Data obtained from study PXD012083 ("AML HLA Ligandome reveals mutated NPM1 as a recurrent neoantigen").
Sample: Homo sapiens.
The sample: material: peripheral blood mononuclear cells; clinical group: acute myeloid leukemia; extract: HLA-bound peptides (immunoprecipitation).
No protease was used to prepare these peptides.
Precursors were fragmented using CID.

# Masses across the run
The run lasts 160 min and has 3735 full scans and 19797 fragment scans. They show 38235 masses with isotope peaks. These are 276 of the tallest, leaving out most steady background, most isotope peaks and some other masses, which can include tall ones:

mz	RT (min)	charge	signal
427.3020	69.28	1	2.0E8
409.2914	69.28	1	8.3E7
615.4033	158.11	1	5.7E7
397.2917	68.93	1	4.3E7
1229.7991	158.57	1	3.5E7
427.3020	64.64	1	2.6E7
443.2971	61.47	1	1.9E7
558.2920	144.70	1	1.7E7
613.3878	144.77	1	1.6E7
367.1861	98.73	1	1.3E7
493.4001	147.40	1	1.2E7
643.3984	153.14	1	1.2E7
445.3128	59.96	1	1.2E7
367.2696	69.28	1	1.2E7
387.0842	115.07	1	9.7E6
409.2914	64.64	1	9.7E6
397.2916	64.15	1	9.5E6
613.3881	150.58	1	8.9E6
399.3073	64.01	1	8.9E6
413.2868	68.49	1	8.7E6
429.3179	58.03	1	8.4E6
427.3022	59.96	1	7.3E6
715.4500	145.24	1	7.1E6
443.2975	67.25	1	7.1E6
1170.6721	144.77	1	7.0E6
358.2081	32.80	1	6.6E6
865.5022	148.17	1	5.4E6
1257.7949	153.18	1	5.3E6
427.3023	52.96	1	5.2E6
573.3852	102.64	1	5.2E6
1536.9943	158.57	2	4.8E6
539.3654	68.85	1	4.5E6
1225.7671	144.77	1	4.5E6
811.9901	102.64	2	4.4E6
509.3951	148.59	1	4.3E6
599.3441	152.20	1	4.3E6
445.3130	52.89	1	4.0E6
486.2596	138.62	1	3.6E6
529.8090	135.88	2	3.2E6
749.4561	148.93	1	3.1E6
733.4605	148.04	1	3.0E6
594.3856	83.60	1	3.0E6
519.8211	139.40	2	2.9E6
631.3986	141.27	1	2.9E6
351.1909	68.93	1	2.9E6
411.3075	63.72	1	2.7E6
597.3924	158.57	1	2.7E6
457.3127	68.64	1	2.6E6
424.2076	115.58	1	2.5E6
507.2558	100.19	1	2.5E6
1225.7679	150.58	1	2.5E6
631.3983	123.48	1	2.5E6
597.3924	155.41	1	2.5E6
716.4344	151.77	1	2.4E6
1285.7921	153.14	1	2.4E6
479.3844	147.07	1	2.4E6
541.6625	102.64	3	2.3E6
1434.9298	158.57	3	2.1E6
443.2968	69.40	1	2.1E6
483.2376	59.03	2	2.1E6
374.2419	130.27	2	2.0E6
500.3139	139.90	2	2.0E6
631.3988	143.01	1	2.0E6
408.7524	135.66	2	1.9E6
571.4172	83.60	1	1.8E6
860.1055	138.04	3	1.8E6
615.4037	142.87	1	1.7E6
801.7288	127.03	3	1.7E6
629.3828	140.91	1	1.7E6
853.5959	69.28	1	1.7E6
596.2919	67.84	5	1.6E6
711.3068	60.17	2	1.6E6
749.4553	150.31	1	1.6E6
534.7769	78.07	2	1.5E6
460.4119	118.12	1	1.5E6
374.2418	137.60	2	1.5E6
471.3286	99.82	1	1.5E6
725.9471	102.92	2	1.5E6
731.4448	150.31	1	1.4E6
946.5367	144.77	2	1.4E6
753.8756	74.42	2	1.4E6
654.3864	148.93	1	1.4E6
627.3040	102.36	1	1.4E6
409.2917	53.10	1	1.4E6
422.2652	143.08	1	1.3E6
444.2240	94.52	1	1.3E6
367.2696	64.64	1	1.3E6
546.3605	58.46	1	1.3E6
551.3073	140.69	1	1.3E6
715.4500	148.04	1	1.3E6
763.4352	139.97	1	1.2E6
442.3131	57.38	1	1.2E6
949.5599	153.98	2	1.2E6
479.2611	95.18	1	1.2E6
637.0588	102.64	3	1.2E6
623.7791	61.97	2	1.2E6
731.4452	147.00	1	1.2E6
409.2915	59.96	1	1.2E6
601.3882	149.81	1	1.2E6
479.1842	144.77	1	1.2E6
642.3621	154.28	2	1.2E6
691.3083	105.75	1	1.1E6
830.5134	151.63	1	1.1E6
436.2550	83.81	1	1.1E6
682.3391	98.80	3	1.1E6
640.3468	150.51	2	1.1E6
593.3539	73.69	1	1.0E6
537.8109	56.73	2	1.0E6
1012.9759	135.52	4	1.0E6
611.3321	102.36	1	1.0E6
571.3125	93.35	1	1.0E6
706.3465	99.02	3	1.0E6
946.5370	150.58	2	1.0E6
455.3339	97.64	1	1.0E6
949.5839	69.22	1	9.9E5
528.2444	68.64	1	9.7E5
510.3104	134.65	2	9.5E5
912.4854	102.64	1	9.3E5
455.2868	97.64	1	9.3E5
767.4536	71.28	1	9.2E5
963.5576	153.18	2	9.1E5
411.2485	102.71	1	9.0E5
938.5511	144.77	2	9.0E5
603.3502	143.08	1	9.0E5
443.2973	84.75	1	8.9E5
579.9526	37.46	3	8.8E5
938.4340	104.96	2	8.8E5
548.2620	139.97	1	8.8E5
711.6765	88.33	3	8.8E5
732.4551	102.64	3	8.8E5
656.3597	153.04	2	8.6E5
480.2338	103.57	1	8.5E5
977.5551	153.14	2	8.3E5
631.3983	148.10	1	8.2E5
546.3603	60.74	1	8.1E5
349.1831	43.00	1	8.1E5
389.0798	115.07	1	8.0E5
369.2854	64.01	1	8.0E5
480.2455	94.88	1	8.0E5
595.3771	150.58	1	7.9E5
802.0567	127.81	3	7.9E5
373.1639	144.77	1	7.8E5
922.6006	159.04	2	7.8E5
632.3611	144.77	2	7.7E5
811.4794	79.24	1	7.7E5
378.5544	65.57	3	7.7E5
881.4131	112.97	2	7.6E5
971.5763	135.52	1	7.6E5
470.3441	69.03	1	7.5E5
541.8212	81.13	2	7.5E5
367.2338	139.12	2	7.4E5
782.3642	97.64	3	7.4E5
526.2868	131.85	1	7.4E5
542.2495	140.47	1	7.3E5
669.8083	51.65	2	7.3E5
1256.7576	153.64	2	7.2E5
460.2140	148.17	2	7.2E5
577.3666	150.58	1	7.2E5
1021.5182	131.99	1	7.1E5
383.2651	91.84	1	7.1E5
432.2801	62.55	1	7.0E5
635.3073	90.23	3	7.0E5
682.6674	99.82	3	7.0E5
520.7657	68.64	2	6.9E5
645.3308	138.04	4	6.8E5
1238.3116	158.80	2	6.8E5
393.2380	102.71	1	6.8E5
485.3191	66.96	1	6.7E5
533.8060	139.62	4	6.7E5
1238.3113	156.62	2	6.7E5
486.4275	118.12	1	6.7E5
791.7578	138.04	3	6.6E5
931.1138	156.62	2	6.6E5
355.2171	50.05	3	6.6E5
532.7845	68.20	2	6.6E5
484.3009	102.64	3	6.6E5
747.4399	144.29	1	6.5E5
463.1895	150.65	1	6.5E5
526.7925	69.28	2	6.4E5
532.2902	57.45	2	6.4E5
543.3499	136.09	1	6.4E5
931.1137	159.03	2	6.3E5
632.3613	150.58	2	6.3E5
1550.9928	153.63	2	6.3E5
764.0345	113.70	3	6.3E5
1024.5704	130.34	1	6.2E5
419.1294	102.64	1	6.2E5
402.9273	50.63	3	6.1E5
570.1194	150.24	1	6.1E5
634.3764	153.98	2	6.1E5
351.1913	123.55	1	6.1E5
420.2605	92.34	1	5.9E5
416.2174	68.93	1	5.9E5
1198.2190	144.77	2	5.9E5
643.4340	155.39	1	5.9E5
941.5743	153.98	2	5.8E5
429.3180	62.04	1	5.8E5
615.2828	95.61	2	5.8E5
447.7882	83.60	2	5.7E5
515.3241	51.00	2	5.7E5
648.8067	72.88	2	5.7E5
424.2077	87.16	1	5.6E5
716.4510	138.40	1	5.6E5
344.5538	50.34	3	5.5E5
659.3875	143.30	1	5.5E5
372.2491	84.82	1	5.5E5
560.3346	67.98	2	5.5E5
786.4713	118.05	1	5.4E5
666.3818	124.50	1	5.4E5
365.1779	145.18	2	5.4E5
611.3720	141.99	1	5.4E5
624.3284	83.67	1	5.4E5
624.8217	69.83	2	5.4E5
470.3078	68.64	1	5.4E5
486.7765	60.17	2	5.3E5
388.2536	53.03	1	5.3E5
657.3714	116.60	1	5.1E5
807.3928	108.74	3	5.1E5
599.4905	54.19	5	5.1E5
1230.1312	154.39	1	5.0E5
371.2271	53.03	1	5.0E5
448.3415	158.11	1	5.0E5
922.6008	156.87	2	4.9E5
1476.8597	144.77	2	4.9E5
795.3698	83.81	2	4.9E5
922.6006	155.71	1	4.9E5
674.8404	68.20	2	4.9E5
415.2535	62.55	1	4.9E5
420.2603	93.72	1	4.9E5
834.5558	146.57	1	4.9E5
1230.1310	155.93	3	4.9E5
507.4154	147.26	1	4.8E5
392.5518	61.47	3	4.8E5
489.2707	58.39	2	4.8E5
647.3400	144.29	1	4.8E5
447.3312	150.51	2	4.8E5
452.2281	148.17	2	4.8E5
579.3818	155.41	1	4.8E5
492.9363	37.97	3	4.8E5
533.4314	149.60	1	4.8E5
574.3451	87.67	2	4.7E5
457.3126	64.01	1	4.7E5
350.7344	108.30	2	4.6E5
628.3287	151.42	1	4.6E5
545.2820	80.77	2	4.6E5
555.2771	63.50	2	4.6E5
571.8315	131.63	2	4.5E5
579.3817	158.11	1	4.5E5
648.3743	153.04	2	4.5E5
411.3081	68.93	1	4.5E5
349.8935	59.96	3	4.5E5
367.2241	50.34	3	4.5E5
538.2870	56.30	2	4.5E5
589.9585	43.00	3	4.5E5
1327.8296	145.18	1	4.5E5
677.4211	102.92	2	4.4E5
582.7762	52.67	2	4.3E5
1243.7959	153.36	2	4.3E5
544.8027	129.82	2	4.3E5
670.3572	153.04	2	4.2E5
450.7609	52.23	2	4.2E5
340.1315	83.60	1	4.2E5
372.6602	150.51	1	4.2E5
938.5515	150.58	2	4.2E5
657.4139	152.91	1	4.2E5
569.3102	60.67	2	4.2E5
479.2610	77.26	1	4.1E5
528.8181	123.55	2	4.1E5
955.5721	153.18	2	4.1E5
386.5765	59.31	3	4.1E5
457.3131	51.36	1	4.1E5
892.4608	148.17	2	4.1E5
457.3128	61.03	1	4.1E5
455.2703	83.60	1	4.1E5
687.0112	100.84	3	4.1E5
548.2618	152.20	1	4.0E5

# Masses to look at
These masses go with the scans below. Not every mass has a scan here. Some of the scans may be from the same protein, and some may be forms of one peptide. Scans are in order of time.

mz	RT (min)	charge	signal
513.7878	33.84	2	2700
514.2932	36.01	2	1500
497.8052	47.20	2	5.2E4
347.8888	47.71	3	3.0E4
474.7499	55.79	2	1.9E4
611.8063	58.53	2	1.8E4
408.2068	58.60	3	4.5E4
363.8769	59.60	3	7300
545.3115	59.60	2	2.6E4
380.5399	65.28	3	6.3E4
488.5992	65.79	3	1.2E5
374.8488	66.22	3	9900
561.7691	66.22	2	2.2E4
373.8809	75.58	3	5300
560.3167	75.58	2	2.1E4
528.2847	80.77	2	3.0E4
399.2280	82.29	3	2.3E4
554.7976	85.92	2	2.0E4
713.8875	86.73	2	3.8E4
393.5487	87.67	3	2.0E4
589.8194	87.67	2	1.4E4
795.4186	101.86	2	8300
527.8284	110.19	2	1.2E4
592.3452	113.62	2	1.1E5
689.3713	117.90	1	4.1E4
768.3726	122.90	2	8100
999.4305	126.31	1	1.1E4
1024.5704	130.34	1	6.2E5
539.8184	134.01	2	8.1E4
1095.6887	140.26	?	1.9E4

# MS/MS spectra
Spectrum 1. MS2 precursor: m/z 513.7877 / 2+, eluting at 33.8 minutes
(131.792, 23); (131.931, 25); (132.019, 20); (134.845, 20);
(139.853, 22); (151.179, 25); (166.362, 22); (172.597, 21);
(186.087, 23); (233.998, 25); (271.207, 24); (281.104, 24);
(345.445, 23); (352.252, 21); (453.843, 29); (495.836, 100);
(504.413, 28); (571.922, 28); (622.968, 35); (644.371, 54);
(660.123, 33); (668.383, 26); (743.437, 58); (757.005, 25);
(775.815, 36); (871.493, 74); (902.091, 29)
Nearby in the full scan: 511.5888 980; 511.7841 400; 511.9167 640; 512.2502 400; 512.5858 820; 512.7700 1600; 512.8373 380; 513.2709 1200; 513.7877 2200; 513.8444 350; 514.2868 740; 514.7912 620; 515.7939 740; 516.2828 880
Top hit: not identified

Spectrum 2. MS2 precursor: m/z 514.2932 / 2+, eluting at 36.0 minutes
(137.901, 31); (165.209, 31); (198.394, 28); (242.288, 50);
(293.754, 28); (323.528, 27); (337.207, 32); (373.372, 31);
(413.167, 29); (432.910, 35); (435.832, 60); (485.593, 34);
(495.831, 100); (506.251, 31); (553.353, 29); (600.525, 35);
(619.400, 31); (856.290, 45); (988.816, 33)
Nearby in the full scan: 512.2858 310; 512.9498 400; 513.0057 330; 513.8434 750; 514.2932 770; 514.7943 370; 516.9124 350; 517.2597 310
Top hit: none found

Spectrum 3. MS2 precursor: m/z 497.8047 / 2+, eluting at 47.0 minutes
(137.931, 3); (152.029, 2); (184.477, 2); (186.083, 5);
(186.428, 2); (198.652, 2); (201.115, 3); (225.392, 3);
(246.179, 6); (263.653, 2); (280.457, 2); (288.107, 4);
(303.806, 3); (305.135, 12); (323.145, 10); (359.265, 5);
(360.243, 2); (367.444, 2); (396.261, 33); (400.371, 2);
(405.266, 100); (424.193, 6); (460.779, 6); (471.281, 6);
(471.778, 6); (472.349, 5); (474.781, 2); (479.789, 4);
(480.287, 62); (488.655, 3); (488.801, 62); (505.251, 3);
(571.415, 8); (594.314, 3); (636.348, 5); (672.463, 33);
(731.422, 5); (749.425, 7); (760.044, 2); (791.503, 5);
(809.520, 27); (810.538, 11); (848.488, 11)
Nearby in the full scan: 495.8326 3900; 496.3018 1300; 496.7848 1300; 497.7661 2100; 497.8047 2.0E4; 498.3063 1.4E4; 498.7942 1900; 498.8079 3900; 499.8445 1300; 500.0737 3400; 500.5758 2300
Top hit: GQHTVLLVK
How sure: confident, 99%
Protein: Regulator of chromosome condensation (RCC1, P18754)
Assigned peaks:
246.18 → y2
305.14 → b3-H2O
323.15 → b3
359.27 → y3
396.26 → y7-H2O^2
405.27 → y7^2
424.19 → b4
460.78 → y8-NH3^2
472.35 → y4
488.80 → precursor-H2O^2
505.25 → b5-H2O
571.42 → y5
636.35 → b6
672.46 → y6
731.42 → b7-H2O
749.43 → b7
791.50 → y7-H2O
809.52 → y7
848.49 → b8

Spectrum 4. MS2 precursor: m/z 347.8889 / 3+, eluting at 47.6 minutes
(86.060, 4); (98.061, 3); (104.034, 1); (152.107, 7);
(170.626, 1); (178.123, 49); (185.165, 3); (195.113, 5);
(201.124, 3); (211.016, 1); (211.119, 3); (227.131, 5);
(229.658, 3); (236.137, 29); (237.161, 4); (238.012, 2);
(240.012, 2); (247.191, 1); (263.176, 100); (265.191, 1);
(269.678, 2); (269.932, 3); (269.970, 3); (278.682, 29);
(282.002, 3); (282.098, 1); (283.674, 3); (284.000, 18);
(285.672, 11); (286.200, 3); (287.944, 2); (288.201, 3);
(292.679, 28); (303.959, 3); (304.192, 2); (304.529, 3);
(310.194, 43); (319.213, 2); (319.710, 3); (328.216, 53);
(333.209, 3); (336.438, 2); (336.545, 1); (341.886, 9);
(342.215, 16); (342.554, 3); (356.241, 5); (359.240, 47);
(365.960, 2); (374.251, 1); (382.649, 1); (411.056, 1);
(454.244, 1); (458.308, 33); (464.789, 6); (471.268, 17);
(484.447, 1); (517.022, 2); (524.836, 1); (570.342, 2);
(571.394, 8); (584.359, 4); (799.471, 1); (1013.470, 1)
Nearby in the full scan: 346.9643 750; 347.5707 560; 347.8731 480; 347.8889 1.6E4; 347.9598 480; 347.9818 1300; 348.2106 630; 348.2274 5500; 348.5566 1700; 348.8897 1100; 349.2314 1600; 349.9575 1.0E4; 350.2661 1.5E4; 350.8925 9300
Top hit: ARKDIVARL
How sure: confident, 99%
Protein: Vigilin (HDLBP, Q00341)
Assigned peaks:
211.12 → b2-NH3
227.13 → b4-H2O^2
229.66 → y4^2
236.14 → b4^2
283.67 → b5-H2O^2
286.20 → y5^2
288.20 → y2
292.68 → b5^2
333.21 → b6-H2O^2
341.89 → precursor-H2O^3
342.22 → b6^2
356.24 → b3
359.24 → y3
454.24 → b4-NH3
458.31 → y4
471.27 → b4
571.39 → y5

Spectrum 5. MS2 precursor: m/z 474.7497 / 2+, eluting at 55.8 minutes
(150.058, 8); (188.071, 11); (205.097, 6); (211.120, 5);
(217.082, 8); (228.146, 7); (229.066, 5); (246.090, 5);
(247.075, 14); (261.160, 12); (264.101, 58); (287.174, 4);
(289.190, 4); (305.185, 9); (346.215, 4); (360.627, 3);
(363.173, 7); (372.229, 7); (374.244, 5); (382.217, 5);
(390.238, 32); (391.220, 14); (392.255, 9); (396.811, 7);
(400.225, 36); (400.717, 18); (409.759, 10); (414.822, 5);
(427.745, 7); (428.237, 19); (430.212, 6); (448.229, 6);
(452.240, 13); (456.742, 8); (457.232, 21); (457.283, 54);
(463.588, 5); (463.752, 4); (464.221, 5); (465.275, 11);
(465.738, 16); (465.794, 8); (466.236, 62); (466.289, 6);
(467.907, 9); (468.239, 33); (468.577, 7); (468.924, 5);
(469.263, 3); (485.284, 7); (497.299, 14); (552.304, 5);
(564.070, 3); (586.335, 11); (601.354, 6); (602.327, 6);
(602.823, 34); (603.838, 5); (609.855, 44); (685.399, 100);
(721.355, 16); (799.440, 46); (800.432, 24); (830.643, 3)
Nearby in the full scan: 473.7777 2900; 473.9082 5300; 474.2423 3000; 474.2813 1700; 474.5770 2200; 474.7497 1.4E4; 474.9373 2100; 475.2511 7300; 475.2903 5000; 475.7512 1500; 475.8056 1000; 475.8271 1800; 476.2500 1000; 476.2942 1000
Top hit: ARIGSTVNM
How sure: confident, 99%
Protein: Lysosomal dipeptide transporter MFSD1 (MFSD1, Q9H3U5)
Assigned peaks:
150.06 → y1
211.12 → b2-NH3
228.15 → b2
246.09 → y2-H2O
247.08 → y2-NH3
264.10 → y2
363.17 → y3
391.22 → b8-H2O^2
400.23 → b8^2
464.22 → y4
466.24 → precursor-NH3^2
485.28 → b5
586.34 → b6
685.40 → b7
721.36 → y7
799.44 → b8

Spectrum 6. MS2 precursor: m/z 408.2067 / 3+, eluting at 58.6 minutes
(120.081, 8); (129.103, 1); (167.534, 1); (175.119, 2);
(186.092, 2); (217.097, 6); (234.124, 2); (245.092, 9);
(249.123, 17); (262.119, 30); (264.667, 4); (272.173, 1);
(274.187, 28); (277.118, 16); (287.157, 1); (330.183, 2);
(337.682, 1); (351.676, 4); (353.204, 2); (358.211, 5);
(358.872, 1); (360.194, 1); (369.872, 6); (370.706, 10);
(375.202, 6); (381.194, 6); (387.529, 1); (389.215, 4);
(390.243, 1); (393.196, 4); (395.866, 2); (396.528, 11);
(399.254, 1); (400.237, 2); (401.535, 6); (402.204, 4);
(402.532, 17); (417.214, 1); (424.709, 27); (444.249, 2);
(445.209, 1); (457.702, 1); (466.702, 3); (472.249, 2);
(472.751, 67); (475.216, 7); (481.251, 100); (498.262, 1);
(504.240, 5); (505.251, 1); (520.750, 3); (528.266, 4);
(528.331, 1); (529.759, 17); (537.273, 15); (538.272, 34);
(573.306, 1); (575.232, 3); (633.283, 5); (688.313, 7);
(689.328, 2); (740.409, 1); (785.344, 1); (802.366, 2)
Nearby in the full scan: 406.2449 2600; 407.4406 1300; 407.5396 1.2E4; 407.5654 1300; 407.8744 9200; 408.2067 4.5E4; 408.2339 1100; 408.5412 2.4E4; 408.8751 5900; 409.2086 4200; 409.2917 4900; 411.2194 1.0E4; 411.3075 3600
Top hit: FNLSKEDDVR
How sure: confident, 99%
Protein: Small ribosomal subunit protein eS6 (RPS6, P62753)
Assigned peaks:
120.08 → Imm-F
175.12 → y1
234.12 → a2
245.09 → b2-NH3
262.12 → b2
274.19 → y2
287.16 → b5-NH3^2
351.68 → b6-NH3^2
375.20 → b3
381.19 → y6^2
389.22 → y3
402.20 → precursor-H2O^3
402.53 → precursor-NH3^3
424.71 → y7^2
445.21 → b4-NH3
466.70 → b8-NH3^2
472.25 → y8-H2O^2
475.22 → b8^2
481.25 → y8^2
504.24 → y4
529.76 → y9-NH3^2
538.27 → y9^2
573.31 → b5-NH3
633.28 → y5

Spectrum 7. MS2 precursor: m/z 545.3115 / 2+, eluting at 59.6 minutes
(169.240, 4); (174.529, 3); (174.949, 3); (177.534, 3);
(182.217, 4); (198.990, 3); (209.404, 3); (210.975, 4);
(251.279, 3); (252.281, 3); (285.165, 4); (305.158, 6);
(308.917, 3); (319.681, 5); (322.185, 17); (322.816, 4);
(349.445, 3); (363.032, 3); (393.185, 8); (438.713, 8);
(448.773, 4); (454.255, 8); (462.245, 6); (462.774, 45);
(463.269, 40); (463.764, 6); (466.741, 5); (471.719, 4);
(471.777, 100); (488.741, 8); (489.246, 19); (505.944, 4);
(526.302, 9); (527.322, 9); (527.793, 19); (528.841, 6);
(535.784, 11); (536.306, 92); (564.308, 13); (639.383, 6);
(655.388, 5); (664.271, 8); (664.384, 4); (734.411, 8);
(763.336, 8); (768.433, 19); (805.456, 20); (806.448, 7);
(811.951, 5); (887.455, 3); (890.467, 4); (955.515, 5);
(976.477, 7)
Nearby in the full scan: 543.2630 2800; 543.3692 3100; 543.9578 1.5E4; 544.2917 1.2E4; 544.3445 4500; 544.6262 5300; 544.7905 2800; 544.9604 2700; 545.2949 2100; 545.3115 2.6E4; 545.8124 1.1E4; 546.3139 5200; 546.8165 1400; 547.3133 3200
Top hit: QRAAVIERF
How sure: confident, 99%
Protein: ATP-dependent RNA helicase DDX19A (DDX19A, Q9NUU7) (or a close relative)
Assigned peaks:
285.17 → b2
305.16 → y2-NH3
322.19 → y2
454.26 → b8-NH3^2
462.77 → b8^2
526.30 → b5
536.31 → precursor-H2O^2
564.31 → y4
639.38 → b6
734.41 → y6
768.43 → b7
805.46 → y7

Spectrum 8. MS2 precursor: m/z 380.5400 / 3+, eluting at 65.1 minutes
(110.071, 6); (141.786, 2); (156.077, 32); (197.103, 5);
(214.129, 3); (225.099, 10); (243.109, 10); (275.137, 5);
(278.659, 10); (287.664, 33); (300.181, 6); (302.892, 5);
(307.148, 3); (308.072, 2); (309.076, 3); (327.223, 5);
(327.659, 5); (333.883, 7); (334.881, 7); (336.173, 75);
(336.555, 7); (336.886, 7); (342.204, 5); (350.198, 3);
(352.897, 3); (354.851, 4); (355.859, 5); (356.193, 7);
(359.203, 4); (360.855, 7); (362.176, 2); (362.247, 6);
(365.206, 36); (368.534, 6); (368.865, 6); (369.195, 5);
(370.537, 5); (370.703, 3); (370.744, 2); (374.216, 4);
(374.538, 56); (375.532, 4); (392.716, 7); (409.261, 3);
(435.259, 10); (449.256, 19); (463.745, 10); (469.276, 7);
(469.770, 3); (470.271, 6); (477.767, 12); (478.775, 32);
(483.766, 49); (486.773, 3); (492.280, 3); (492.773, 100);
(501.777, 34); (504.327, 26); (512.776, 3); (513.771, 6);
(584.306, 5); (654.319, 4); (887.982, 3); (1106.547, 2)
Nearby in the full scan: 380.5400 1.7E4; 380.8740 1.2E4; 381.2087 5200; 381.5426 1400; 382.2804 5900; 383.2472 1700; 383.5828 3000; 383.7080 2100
Top hit: GRWRDILSH
How sure: confident, 99%
Protein: Chromodomain-helicase-DNA-binding protein 8 (CHD8, Q9HCK8)
Assigned peaks:
110.07 → Imm-H
156.08 → y1
197.10 → b2-NH3
214.13 → b2
225.10 → y2-H2O
243.11 → y2
278.66 → b4^2
327.66 → b5-NH3^2
336.17 → b5^2
342.20 → internal DIL
356.19 → y3
370.70 → y6^2
374.54 → precursor-H2O^3
392.72 → b6^2
449.26 → b7^2
463.75 → y7^2
469.28 → y4
483.77 → b8-H2O^2
492.77 → b8^2
584.31 → y5

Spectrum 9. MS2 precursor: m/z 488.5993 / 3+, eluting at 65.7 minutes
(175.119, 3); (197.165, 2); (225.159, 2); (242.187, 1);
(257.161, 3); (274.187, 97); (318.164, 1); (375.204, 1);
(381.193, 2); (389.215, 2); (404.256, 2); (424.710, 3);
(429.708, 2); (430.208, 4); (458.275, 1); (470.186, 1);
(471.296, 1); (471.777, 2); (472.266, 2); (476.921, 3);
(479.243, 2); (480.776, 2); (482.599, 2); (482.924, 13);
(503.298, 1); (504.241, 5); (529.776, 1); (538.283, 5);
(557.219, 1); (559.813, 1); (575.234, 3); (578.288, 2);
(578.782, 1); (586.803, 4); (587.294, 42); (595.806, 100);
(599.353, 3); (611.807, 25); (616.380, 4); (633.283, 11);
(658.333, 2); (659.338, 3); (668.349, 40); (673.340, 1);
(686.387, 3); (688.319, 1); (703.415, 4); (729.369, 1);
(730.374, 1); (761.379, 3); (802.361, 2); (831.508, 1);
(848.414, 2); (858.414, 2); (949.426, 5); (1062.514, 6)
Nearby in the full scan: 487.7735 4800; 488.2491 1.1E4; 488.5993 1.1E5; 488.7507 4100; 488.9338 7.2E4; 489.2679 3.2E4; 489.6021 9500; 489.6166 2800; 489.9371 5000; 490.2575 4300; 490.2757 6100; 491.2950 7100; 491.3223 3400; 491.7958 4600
Compared with scan 6, the neutral mass is about 241.18 Da heavier. Recurring here: scan 6's y1, y2, y3, y4, y5, y6^2 and y7^2. Moved by the same mass, divided by the ion's charge: that scan's b2 to 503.30 (b4 here), b3 to 616.38 (b5 here), b8^2 to 595.81 (b10^2 here).
Top hit: KLFNLSKEDDVR
How sure: confident, 99%
Protein: Small ribosomal subunit protein eS6 (RPS6, P62753)
Assigned peaks:
175.12 → y1
225.16 → b2-NH3
242.19 → b2
257.16 → y2-NH3
274.19 → y2
375.20 → internal LFN
381.19 → y6^2
389.22 → y3
424.71 → y7^2
471.78 → b8-H2O^2
472.27 → b8-NH3^2
480.78 → b8^2
482.60 → precursor-H2O^3
482.92 → precursor-NH3^3
503.30 → b4
504.24 → y4
529.78 → b9-NH3^2
586.80 → b10-H2O^2
587.29 → b10-NH3^2
595.81 → b10^2
599.35 → b5-NH3
611.81 → y10^2
616.38 → b5
633.28 → y5
659.34 → y11-H2O^2
668.35 → y11^2
686.39 → b6-NH3
703.42 → b6
761.38 → y6
831.51 → b7
848.41 → y7

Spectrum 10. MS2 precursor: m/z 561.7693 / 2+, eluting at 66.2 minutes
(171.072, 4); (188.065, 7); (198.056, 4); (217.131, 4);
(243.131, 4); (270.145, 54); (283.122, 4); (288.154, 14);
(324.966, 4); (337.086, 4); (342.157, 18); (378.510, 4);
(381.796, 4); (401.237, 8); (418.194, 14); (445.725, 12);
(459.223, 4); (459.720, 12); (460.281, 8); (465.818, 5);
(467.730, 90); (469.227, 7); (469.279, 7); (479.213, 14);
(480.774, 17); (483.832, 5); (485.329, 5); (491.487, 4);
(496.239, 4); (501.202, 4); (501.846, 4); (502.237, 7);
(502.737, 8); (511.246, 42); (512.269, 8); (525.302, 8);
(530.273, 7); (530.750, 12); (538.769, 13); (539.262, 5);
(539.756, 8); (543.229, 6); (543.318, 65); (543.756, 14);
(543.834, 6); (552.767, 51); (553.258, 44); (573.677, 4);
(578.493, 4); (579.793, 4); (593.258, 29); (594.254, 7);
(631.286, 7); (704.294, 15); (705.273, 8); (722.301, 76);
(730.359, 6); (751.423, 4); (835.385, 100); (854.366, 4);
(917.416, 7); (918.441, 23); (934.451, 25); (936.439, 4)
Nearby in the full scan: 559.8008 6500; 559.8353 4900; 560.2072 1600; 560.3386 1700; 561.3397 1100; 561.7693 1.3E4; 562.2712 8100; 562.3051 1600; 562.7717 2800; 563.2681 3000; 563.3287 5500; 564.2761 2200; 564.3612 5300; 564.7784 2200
Top hit: TSVLENHHW
How sure: confident, 99%
Protein: High affinity 3',5'-cyclic-AMP phosphodiesterase 7A (PDE7A, Q13946)
Assigned peaks:
270.15 → b3-H2O
288.15 → b3
342.16 → y2
401.24 → b4
418.19 → y6^2
459.22 → y7-NH3^2
459.72 → b8^2
467.73 → y7^2
479.21 → y3
502.24 → y8-H2O^2
502.74 → y8-NH3^2
511.25 → y8^2
512.27 → b5-H2O
530.27 → b5
552.77 → precursor-H2O^2
553.26 → precursor-NH3^2
593.26 → y4
704.29 → y5-H2O
705.27 → y5-NH3
722.30 → y5
835.39 → y6
917.42 → y7-NH3
918.44 → b8
934.45 → y7

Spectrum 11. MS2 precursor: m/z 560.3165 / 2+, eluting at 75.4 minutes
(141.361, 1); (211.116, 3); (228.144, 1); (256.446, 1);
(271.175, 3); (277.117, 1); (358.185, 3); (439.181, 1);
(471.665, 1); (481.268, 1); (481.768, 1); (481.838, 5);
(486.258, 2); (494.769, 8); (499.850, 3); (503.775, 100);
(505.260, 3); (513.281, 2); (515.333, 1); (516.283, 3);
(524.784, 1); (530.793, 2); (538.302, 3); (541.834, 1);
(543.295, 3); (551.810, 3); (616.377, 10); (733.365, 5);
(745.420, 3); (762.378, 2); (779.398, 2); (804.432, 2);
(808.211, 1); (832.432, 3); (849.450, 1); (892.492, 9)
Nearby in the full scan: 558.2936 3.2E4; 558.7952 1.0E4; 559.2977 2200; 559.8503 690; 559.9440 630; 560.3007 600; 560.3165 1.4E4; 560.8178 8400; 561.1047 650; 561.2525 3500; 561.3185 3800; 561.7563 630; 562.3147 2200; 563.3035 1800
Top hit: ARFETQVRL
How sure: confident, 99%
Protein: Golgin subfamily B member 1 (GOLGB1, Q14789)
Assigned peaks:
211.12 → b2-NH3
228.14 → b2
271.18 → y2-NH3
358.19 → b3-NH3
486.26 → b8-NH3^2
494.77 → b8^2
515.33 → y4
516.28 → y8-NH3^2
551.81 → precursor-NH3^2
616.38 → y5
733.37 → b6
745.42 → y6
804.43 → a7
832.43 → b7
892.49 → y7

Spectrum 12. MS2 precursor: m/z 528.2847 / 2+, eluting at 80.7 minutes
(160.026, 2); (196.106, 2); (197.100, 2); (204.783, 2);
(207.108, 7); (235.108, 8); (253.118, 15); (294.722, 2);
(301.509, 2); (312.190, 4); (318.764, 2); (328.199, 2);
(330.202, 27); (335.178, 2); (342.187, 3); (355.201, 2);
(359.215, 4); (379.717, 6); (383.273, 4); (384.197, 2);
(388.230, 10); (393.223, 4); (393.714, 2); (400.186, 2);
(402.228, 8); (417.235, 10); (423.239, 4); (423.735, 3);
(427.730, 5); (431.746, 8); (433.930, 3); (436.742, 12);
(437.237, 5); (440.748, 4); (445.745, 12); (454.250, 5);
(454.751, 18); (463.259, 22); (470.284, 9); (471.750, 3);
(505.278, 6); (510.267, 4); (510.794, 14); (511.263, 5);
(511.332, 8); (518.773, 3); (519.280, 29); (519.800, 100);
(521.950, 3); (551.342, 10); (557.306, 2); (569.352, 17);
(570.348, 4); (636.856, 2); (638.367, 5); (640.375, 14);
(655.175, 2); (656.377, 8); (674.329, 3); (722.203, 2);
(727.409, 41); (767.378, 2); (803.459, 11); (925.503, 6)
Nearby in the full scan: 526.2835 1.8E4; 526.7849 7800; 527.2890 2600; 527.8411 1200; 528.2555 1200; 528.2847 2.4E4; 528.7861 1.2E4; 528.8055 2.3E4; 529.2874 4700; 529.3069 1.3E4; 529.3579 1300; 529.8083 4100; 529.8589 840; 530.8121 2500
Top hit: GRQKVSFSF
How sure: confident, 99%
Protein: Histone-lysine N-methyltransferase SETD2 (SETD2, Q9BYW2)
Assigned peaks:
197.10 → b2-NH3
235.11 → y2-H2O
253.12 → y2
342.19 → b3
393.22 → b7-H2O^2
393.71 → b7-NH3^2
400.19 → y3
402.23 → b7^2
436.74 → b8-H2O^2
437.24 → b8-NH3^2
445.75 → b8^2
470.28 → b4
519.28 → precursor-H2O^2
551.34 → b5-H2O
569.35 → b5
638.37 → b6-H2O
656.38 → b6
803.46 → b7
Probably co-isolated: RLIQESPTL, charge 2, m/z 528.81; its peaks: y3 330.20, b3 383.27, y4 417.24, b4 511.33, b5 640.38, b6 727.41, b8 925.50

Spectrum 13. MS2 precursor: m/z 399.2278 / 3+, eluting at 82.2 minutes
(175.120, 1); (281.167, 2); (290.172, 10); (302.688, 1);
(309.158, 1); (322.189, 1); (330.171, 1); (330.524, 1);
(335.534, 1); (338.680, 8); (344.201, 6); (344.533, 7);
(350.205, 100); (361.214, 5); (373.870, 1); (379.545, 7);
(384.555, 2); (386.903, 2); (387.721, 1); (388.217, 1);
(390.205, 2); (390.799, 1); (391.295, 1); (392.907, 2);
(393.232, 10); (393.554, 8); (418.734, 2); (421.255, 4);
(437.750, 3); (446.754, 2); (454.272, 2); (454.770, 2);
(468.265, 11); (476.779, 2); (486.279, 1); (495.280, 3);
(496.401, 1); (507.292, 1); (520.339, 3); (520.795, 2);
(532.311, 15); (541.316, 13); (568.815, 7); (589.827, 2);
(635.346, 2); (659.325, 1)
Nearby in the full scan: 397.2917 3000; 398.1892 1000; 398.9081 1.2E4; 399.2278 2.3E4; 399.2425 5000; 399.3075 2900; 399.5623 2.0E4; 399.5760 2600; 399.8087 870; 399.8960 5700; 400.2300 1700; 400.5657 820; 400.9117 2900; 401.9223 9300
Top hit: RTFRDVVRF
How sure: probable, 90%
Protein: Phosphoinositide 3-kinase regulatory subunit 6 (PIK3R6, Q5UE93)
Assigned peaks:
281.17 → b4^2
322.19 → y2
330.17 → b5-NH3^2
338.68 → b5^2
387.72 → y6-NH3^2
388.22 → b6^2
393.55 → precursor-NH3^3
421.26 → y3
437.75 → b7^2
507.29 → b8-NH3^2
635.35 → y5
659.33 → b5-NH3

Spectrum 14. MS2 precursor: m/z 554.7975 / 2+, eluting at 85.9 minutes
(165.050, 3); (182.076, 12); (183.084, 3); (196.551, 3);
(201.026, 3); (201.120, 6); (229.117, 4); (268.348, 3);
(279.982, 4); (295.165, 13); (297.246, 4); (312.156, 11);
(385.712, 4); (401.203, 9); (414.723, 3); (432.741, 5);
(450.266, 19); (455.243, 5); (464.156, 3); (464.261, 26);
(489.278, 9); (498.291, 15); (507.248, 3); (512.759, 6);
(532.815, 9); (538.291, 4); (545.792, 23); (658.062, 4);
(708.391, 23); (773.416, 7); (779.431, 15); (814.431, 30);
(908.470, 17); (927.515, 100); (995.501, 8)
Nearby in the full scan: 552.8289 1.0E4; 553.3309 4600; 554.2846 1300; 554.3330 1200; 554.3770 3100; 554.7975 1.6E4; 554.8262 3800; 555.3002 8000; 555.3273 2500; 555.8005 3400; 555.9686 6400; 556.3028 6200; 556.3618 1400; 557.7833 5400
Top hit: ISEAGKDLLY
How sure: confident, 99%
Protein: Centriolin (CNTRL, Q7Z7A1)
Assigned peaks:
201.12 → b2
229.12 → internal DL
295.17 → y2
312.16 → b3-H2O
401.20 → b4
464.26 → b9^2
545.79 → precursor-H2O^2
708.39 → y6
779.43 → y7
814.43 → b8
908.47 → y8
927.52 → b9
995.50 → y9

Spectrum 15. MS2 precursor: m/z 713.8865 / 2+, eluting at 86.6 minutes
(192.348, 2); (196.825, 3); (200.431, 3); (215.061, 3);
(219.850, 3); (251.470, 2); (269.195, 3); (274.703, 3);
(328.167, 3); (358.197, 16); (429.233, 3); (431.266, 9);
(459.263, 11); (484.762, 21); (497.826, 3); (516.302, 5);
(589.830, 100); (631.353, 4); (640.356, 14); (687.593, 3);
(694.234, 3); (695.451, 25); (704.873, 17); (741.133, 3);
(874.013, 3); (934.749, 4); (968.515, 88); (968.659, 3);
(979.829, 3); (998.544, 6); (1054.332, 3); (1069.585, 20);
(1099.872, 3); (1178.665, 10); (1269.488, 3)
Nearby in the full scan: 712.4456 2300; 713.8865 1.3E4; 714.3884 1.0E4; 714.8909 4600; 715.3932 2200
Top hit: FTPIPARSQAPLE
How sure: probable, 90%
Protein: Nuclear mitotic apparatus protein 1 (NUMA1, Q14980)
Assigned peaks:
328.17 → b3-H2O
358.20 → y3
429.23 → y4
431.27 → a4
459.26 → b4
484.76 → y9^2
589.83 → y11^2
631.35 → b12-H2O^2
640.36 → b12^2
704.87 → precursor-H2O^2
968.52 → y9
998.54 → b9
1069.59 → b10
1178.67 → y11

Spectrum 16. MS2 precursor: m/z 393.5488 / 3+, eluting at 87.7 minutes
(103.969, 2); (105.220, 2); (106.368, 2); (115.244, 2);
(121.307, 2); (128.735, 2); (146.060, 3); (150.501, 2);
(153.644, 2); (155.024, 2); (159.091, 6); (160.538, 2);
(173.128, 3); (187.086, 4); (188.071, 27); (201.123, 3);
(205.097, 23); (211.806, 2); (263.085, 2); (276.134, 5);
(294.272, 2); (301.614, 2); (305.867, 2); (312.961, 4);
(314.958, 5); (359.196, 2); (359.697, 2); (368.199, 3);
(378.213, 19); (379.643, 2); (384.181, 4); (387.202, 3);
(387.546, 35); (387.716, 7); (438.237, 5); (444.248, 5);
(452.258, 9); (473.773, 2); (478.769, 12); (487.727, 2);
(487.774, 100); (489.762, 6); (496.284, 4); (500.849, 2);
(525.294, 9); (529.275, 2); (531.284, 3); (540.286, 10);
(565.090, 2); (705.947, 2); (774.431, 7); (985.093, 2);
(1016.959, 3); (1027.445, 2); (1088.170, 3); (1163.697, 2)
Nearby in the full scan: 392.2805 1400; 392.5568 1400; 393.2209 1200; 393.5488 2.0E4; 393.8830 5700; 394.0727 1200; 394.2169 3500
Top hit: VTKDGRVFAW
How sure: confident, 99%
Protein: Regulator of chromosome condensation (RCC1, P18754)
Assigned peaks:
159.09 → Imm-W
173.13 → a2
187.09 → y1-H2O
201.12 → b2
205.10 → y1
276.13 → y2
368.20 → y6^2
387.55 → precursor-H2O^3
444.25 → b4
452.26 → b8^2
478.77 → b9-H2O^2
487.77 → b9^2
489.76 → y8^2
531.28 → y9-H2O^2
540.29 → y9^2

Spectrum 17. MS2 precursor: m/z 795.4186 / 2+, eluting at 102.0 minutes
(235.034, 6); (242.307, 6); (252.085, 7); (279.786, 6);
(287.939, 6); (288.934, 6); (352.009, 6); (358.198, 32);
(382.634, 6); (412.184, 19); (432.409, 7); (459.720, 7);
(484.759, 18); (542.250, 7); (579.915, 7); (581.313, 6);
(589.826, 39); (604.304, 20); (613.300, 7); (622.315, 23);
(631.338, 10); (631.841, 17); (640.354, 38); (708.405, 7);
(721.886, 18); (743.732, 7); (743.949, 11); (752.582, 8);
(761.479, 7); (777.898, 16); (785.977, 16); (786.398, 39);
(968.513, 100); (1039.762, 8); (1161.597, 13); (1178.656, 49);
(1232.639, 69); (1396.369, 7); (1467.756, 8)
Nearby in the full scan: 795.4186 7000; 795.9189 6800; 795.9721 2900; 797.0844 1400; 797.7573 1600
Against scan 15, this peptide measures about 163.06 Da heavier. The peaks in common include scan 15's y3, y9, y9^2, y11 and y11^2. Moved by the same mass, divided by the ion's charge: that scan's b4 to 622.32 (b5 here), b9 to 1161.60 (b10 here), b10 to 1232.64 (b11 here), b12^2 to 721.89 (b13^2 here).
Top hit: YFTPIPARSQAPLE
How sure: probable, 90%
Protein: Nuclear mitotic apparatus protein 1 (NUMA1, Q14980)
Assigned peaks:
358.20 → y3
412.18 → b3
484.76 → y9^2
581.31 → b10^2
589.83 → y11^2
604.30 → b5-H2O
622.32 → b5
631.34 → y12-H2O^2
631.84 → y12-NH3^2
640.35 → y12^2
721.89 → b13^2
968.51 → y9
1161.60 → b10
1178.66 → y11
1232.64 → b11

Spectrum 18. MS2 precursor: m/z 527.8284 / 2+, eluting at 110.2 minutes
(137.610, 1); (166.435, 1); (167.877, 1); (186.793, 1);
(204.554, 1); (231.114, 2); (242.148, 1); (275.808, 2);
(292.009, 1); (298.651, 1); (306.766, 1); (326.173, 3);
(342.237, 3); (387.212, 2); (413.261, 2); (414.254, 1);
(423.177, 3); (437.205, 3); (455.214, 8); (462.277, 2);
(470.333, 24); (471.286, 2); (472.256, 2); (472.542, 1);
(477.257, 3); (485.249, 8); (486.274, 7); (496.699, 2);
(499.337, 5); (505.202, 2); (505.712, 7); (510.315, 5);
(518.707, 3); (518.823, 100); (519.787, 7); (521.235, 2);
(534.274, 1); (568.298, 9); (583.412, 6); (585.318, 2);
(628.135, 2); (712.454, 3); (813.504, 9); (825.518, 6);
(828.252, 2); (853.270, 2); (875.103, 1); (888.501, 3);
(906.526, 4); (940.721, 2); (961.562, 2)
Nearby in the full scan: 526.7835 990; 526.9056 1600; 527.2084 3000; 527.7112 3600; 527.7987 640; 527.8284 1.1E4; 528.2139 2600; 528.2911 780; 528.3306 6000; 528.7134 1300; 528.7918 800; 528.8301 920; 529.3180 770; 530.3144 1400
Top hit: QLTEIKPLL
How sure: confident, 99%
Protein: Protein NDRG3 (NDRG3, Q9UGV2)
Assigned peaks:
242.15 → b2
326.17 → b3-NH3
342.24 → y3
455.21 → b4-NH3
462.28 → b8^2
470.33 → y4
518.82 → precursor-H2O^2
568.30 → b5-NH3
583.41 → y5
585.32 → b5
712.45 → y6
813.50 → y7
906.53 → b8-NH3

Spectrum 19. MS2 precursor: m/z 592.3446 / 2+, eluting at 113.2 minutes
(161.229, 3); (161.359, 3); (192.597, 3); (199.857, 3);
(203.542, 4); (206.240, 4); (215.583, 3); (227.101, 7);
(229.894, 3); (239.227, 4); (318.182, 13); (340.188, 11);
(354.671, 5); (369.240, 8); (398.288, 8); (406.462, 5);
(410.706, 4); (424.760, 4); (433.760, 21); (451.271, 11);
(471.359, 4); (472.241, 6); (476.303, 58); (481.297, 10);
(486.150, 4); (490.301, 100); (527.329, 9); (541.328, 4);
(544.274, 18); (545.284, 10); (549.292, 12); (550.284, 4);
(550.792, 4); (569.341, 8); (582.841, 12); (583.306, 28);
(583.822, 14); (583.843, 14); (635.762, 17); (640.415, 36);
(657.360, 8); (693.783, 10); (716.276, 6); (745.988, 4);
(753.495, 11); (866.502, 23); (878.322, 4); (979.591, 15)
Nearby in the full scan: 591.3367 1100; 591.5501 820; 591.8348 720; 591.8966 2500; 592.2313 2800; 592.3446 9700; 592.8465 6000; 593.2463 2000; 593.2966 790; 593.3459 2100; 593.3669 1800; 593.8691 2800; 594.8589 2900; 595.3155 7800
Top hit: RIKELPELW
How sure: confident, 99%
Protein: Cbp/p300-interacting transactivator 2 (CITED2, Q99967)
Assigned peaks:
227.10 → internal PE
318.18 → y2
340.19 → internal ELP
369.24 → b6^2
398.29 → b3
424.76 → b7-H2O^2
433.76 → b7^2
481.30 → b8-H2O^2
490.30 → b8^2
527.33 → b4
544.27 → y4
640.42 → b5
657.36 → y5
866.50 → b7
979.59 → b8

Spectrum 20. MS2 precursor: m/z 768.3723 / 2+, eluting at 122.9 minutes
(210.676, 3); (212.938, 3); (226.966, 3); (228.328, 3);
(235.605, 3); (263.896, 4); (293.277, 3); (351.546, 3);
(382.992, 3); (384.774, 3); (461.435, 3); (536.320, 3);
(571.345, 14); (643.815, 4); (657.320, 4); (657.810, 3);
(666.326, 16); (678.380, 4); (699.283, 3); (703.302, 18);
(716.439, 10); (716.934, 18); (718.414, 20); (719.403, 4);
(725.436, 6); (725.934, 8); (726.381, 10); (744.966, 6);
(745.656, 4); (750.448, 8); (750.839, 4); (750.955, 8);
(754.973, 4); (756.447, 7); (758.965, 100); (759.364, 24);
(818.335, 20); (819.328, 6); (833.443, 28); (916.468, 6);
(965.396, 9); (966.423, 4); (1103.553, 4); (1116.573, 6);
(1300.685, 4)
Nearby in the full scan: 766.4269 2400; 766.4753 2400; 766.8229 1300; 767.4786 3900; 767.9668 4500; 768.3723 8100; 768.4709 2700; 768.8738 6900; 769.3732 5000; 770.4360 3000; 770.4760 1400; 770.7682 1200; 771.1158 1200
Top hit: KTIEVFDPDANTW
How sure: probable, 90%
Protein: Kelch-like protein 20 (KLHL20, Q9Y2M5)
Assigned peaks:
571.35 → b5
657.32 → b12-H2O^2
657.81 → b12-NH3^2
666.33 → b12^2
703.30 → y6
718.41 → b6
759.36 → precursor-H2O^2
818.34 → y7
833.44 → b7
965.40 → y8
1116.57 → b10

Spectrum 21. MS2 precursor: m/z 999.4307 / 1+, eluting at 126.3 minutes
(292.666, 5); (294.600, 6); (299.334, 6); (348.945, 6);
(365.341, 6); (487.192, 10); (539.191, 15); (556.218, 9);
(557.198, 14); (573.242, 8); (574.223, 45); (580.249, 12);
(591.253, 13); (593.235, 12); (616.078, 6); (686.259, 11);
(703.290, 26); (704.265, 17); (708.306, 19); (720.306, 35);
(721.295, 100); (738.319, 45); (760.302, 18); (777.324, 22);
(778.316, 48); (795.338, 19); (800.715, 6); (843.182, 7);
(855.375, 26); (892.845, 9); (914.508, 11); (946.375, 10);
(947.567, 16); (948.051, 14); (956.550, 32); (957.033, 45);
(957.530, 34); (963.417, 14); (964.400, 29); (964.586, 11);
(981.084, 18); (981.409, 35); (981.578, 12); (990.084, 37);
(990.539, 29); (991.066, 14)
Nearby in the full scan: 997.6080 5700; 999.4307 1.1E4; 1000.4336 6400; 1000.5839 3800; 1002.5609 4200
Top hit: GSFQGNFGW
How sure: confident, 99%
Protein: Intersectin-2 (ITSN2, Q9NZM3)
Assigned peaks:
573.24 → b6-H2O
574.22 → b6-NH3
580.25 → y5
591.25 → b6
708.31 → y6
720.31 → b7-H2O
721.30 → b7-NH3
738.32 → b7
777.32 → b8-H2O
778.32 → b8-NH3
795.34 → b8
855.38 → y7
981.41 → precursor-H2O

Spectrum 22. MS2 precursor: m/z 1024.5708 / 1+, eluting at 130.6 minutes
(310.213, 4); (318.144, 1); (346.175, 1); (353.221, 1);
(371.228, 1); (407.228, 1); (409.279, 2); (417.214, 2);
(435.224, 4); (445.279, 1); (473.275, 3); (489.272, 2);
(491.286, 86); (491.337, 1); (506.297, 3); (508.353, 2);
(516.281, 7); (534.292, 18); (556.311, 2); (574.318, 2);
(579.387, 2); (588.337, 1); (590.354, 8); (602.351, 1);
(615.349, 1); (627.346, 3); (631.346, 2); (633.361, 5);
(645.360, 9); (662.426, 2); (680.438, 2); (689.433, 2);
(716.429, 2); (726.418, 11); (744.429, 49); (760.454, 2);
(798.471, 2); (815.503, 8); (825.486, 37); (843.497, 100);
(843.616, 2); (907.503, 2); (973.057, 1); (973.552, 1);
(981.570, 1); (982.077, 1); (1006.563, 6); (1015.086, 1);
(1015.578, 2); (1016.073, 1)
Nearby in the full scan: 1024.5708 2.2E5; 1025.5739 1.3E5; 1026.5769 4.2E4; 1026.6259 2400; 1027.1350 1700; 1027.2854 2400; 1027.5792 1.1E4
Top hit: YTAVVPLVY
How sure: confident, 99%
Protein: Immunoglobulin J chain (JCHAIN, P01591)
Assigned peaks:
310.21 → internal VPL
371.23 → internal TAVV
407.23 → a4
409.28 → internal VVPL
417.21 → b4-H2O
435.22 → b4
473.28 → y4-H2O
491.29 → y4
506.30 → a5
516.28 → b5-H2O
534.29 → b5
590.35 → y5
631.35 → b6
716.43 → a7
726.42 → b7-H2O
744.43 → b7
760.45 → y7
815.50 → a8
825.49 → b8-H2O
843.50 → b8
1006.56 → precursor-H2O

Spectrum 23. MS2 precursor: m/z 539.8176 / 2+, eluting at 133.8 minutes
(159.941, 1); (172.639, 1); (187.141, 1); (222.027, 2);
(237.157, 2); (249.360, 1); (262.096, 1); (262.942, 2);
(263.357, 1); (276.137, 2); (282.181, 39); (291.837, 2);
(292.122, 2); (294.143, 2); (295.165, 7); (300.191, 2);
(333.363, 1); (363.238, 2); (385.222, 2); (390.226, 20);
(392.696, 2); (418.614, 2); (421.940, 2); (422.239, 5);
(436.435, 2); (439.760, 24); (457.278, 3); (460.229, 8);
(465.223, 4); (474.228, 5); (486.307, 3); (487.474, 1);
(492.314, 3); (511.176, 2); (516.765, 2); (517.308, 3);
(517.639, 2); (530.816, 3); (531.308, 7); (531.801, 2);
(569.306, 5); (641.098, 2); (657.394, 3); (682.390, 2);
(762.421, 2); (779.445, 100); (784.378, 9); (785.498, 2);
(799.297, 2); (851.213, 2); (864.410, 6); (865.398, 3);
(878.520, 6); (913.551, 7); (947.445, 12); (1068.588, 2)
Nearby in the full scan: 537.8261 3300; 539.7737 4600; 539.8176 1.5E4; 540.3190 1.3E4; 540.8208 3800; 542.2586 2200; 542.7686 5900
Top hit: ISVPIFKQF
How sure: confident, 99%
Protein: Vigilin (HDLBP, Q00341)
Assigned peaks:
282.18 → b3-H2O
294.14 → y2
300.19 → b3
390.23 → y6^2
422.24 → y3
439.76 → y7^2
457.28 → b8^2
486.31 → internal PIFK
492.31 → b5-H2O
530.82 → precursor-H2O^2
531.31 → precursor-NH3^2
569.31 → y4
657.39 → b6
682.39 → y5
762.42 → y6-NH3
779.45 → y6
785.50 → b7
878.52 → y7
913.55 → b8

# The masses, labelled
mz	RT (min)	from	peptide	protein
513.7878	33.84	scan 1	not assigned	-
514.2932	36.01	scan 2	not assigned	-
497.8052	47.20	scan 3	GQHTVLLVK	RCC1
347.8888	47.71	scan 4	ARKDIVARL	HDLBP
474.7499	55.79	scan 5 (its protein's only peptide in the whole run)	ARIGSTVNM	MFSD1 (rests on one peptide)
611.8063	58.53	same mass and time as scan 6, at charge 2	FNLSKEDDVR	RPS6
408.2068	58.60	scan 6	FNLSKEDDVR	RPS6
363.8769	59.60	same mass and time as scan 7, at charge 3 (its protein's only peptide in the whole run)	QRAAVIERF	DDX19A (or a close relative) (rests on one peptide)
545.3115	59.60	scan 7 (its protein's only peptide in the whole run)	QRAAVIERF	DDX19A (or a close relative) (rests on one peptide)
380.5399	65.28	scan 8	GRWRDILSH	CHD8
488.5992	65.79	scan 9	KLFNLSKEDDVR	RPS6
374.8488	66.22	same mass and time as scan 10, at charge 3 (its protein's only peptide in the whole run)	TSVLENHHW	PDE7A (rests on one peptide)
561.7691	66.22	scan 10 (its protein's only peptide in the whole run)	TSVLENHHW	PDE7A (rests on one peptide)
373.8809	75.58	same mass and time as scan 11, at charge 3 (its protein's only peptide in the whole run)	ARFETQVRL	GOLGB1 (rests on one peptide)
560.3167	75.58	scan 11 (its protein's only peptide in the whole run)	ARFETQVRL	GOLGB1 (rests on one peptide)
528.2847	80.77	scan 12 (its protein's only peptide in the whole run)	GRQKVSFSF	SETD2 (rests on one peptide)
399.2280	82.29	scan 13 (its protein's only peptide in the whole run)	RTFRDVVRF	PIK3R6 (rests on one peptide)
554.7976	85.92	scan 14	ISEAGKDLLY	CNTRL
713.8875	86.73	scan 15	FTPIPARSQAPLE	NUMA1
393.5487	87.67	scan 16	VTKDGRVFAW	RCC1
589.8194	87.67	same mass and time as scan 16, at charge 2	VTKDGRVFAW	RCC1
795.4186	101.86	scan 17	YFTPIPARSQAPLE	NUMA1
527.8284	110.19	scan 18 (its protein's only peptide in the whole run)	QLTEIKPLL	NDRG3 (rests on one peptide)
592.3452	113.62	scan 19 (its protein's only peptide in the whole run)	RIKELPELW	CITED2 (rests on one peptide)
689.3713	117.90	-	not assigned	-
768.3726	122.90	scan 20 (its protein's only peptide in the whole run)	KTIEVFDPDANTW	KLHL20 (rests on one peptide)
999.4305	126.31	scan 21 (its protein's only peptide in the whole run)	GSFQGNFGW	ITSN2 (rests on one peptide)
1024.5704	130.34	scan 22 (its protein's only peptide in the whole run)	YTAVVPLVY	JCHAIN (rests on one peptide)
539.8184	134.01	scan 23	ISVPIFKQF	HDLBP
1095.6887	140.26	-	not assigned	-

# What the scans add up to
- Scans 3 and 16: 2 peptides of Regulator of chromosome condensation (RCC1, P18754). These scans cover residues 360-369 and 408-416 of its 421 residues.
- Scans 4 and 23: 2 peptides of Vigilin (HDLBP, Q00341). These scans cover residues 139-147 and 584-592 of its 1268 residues.
- Scans 6 and 9: 2 peptides of Small ribosomal subunit protein eS6 (RPS6, P62753). These scans cover residues 143-154 of its 249 residues.
- Scans 15 and 17: 2 peptides of Nuclear mitotic apparatus protein 1 (NUMA1, Q14980). These scans cover residues 1774-1787 of its 2115 residues.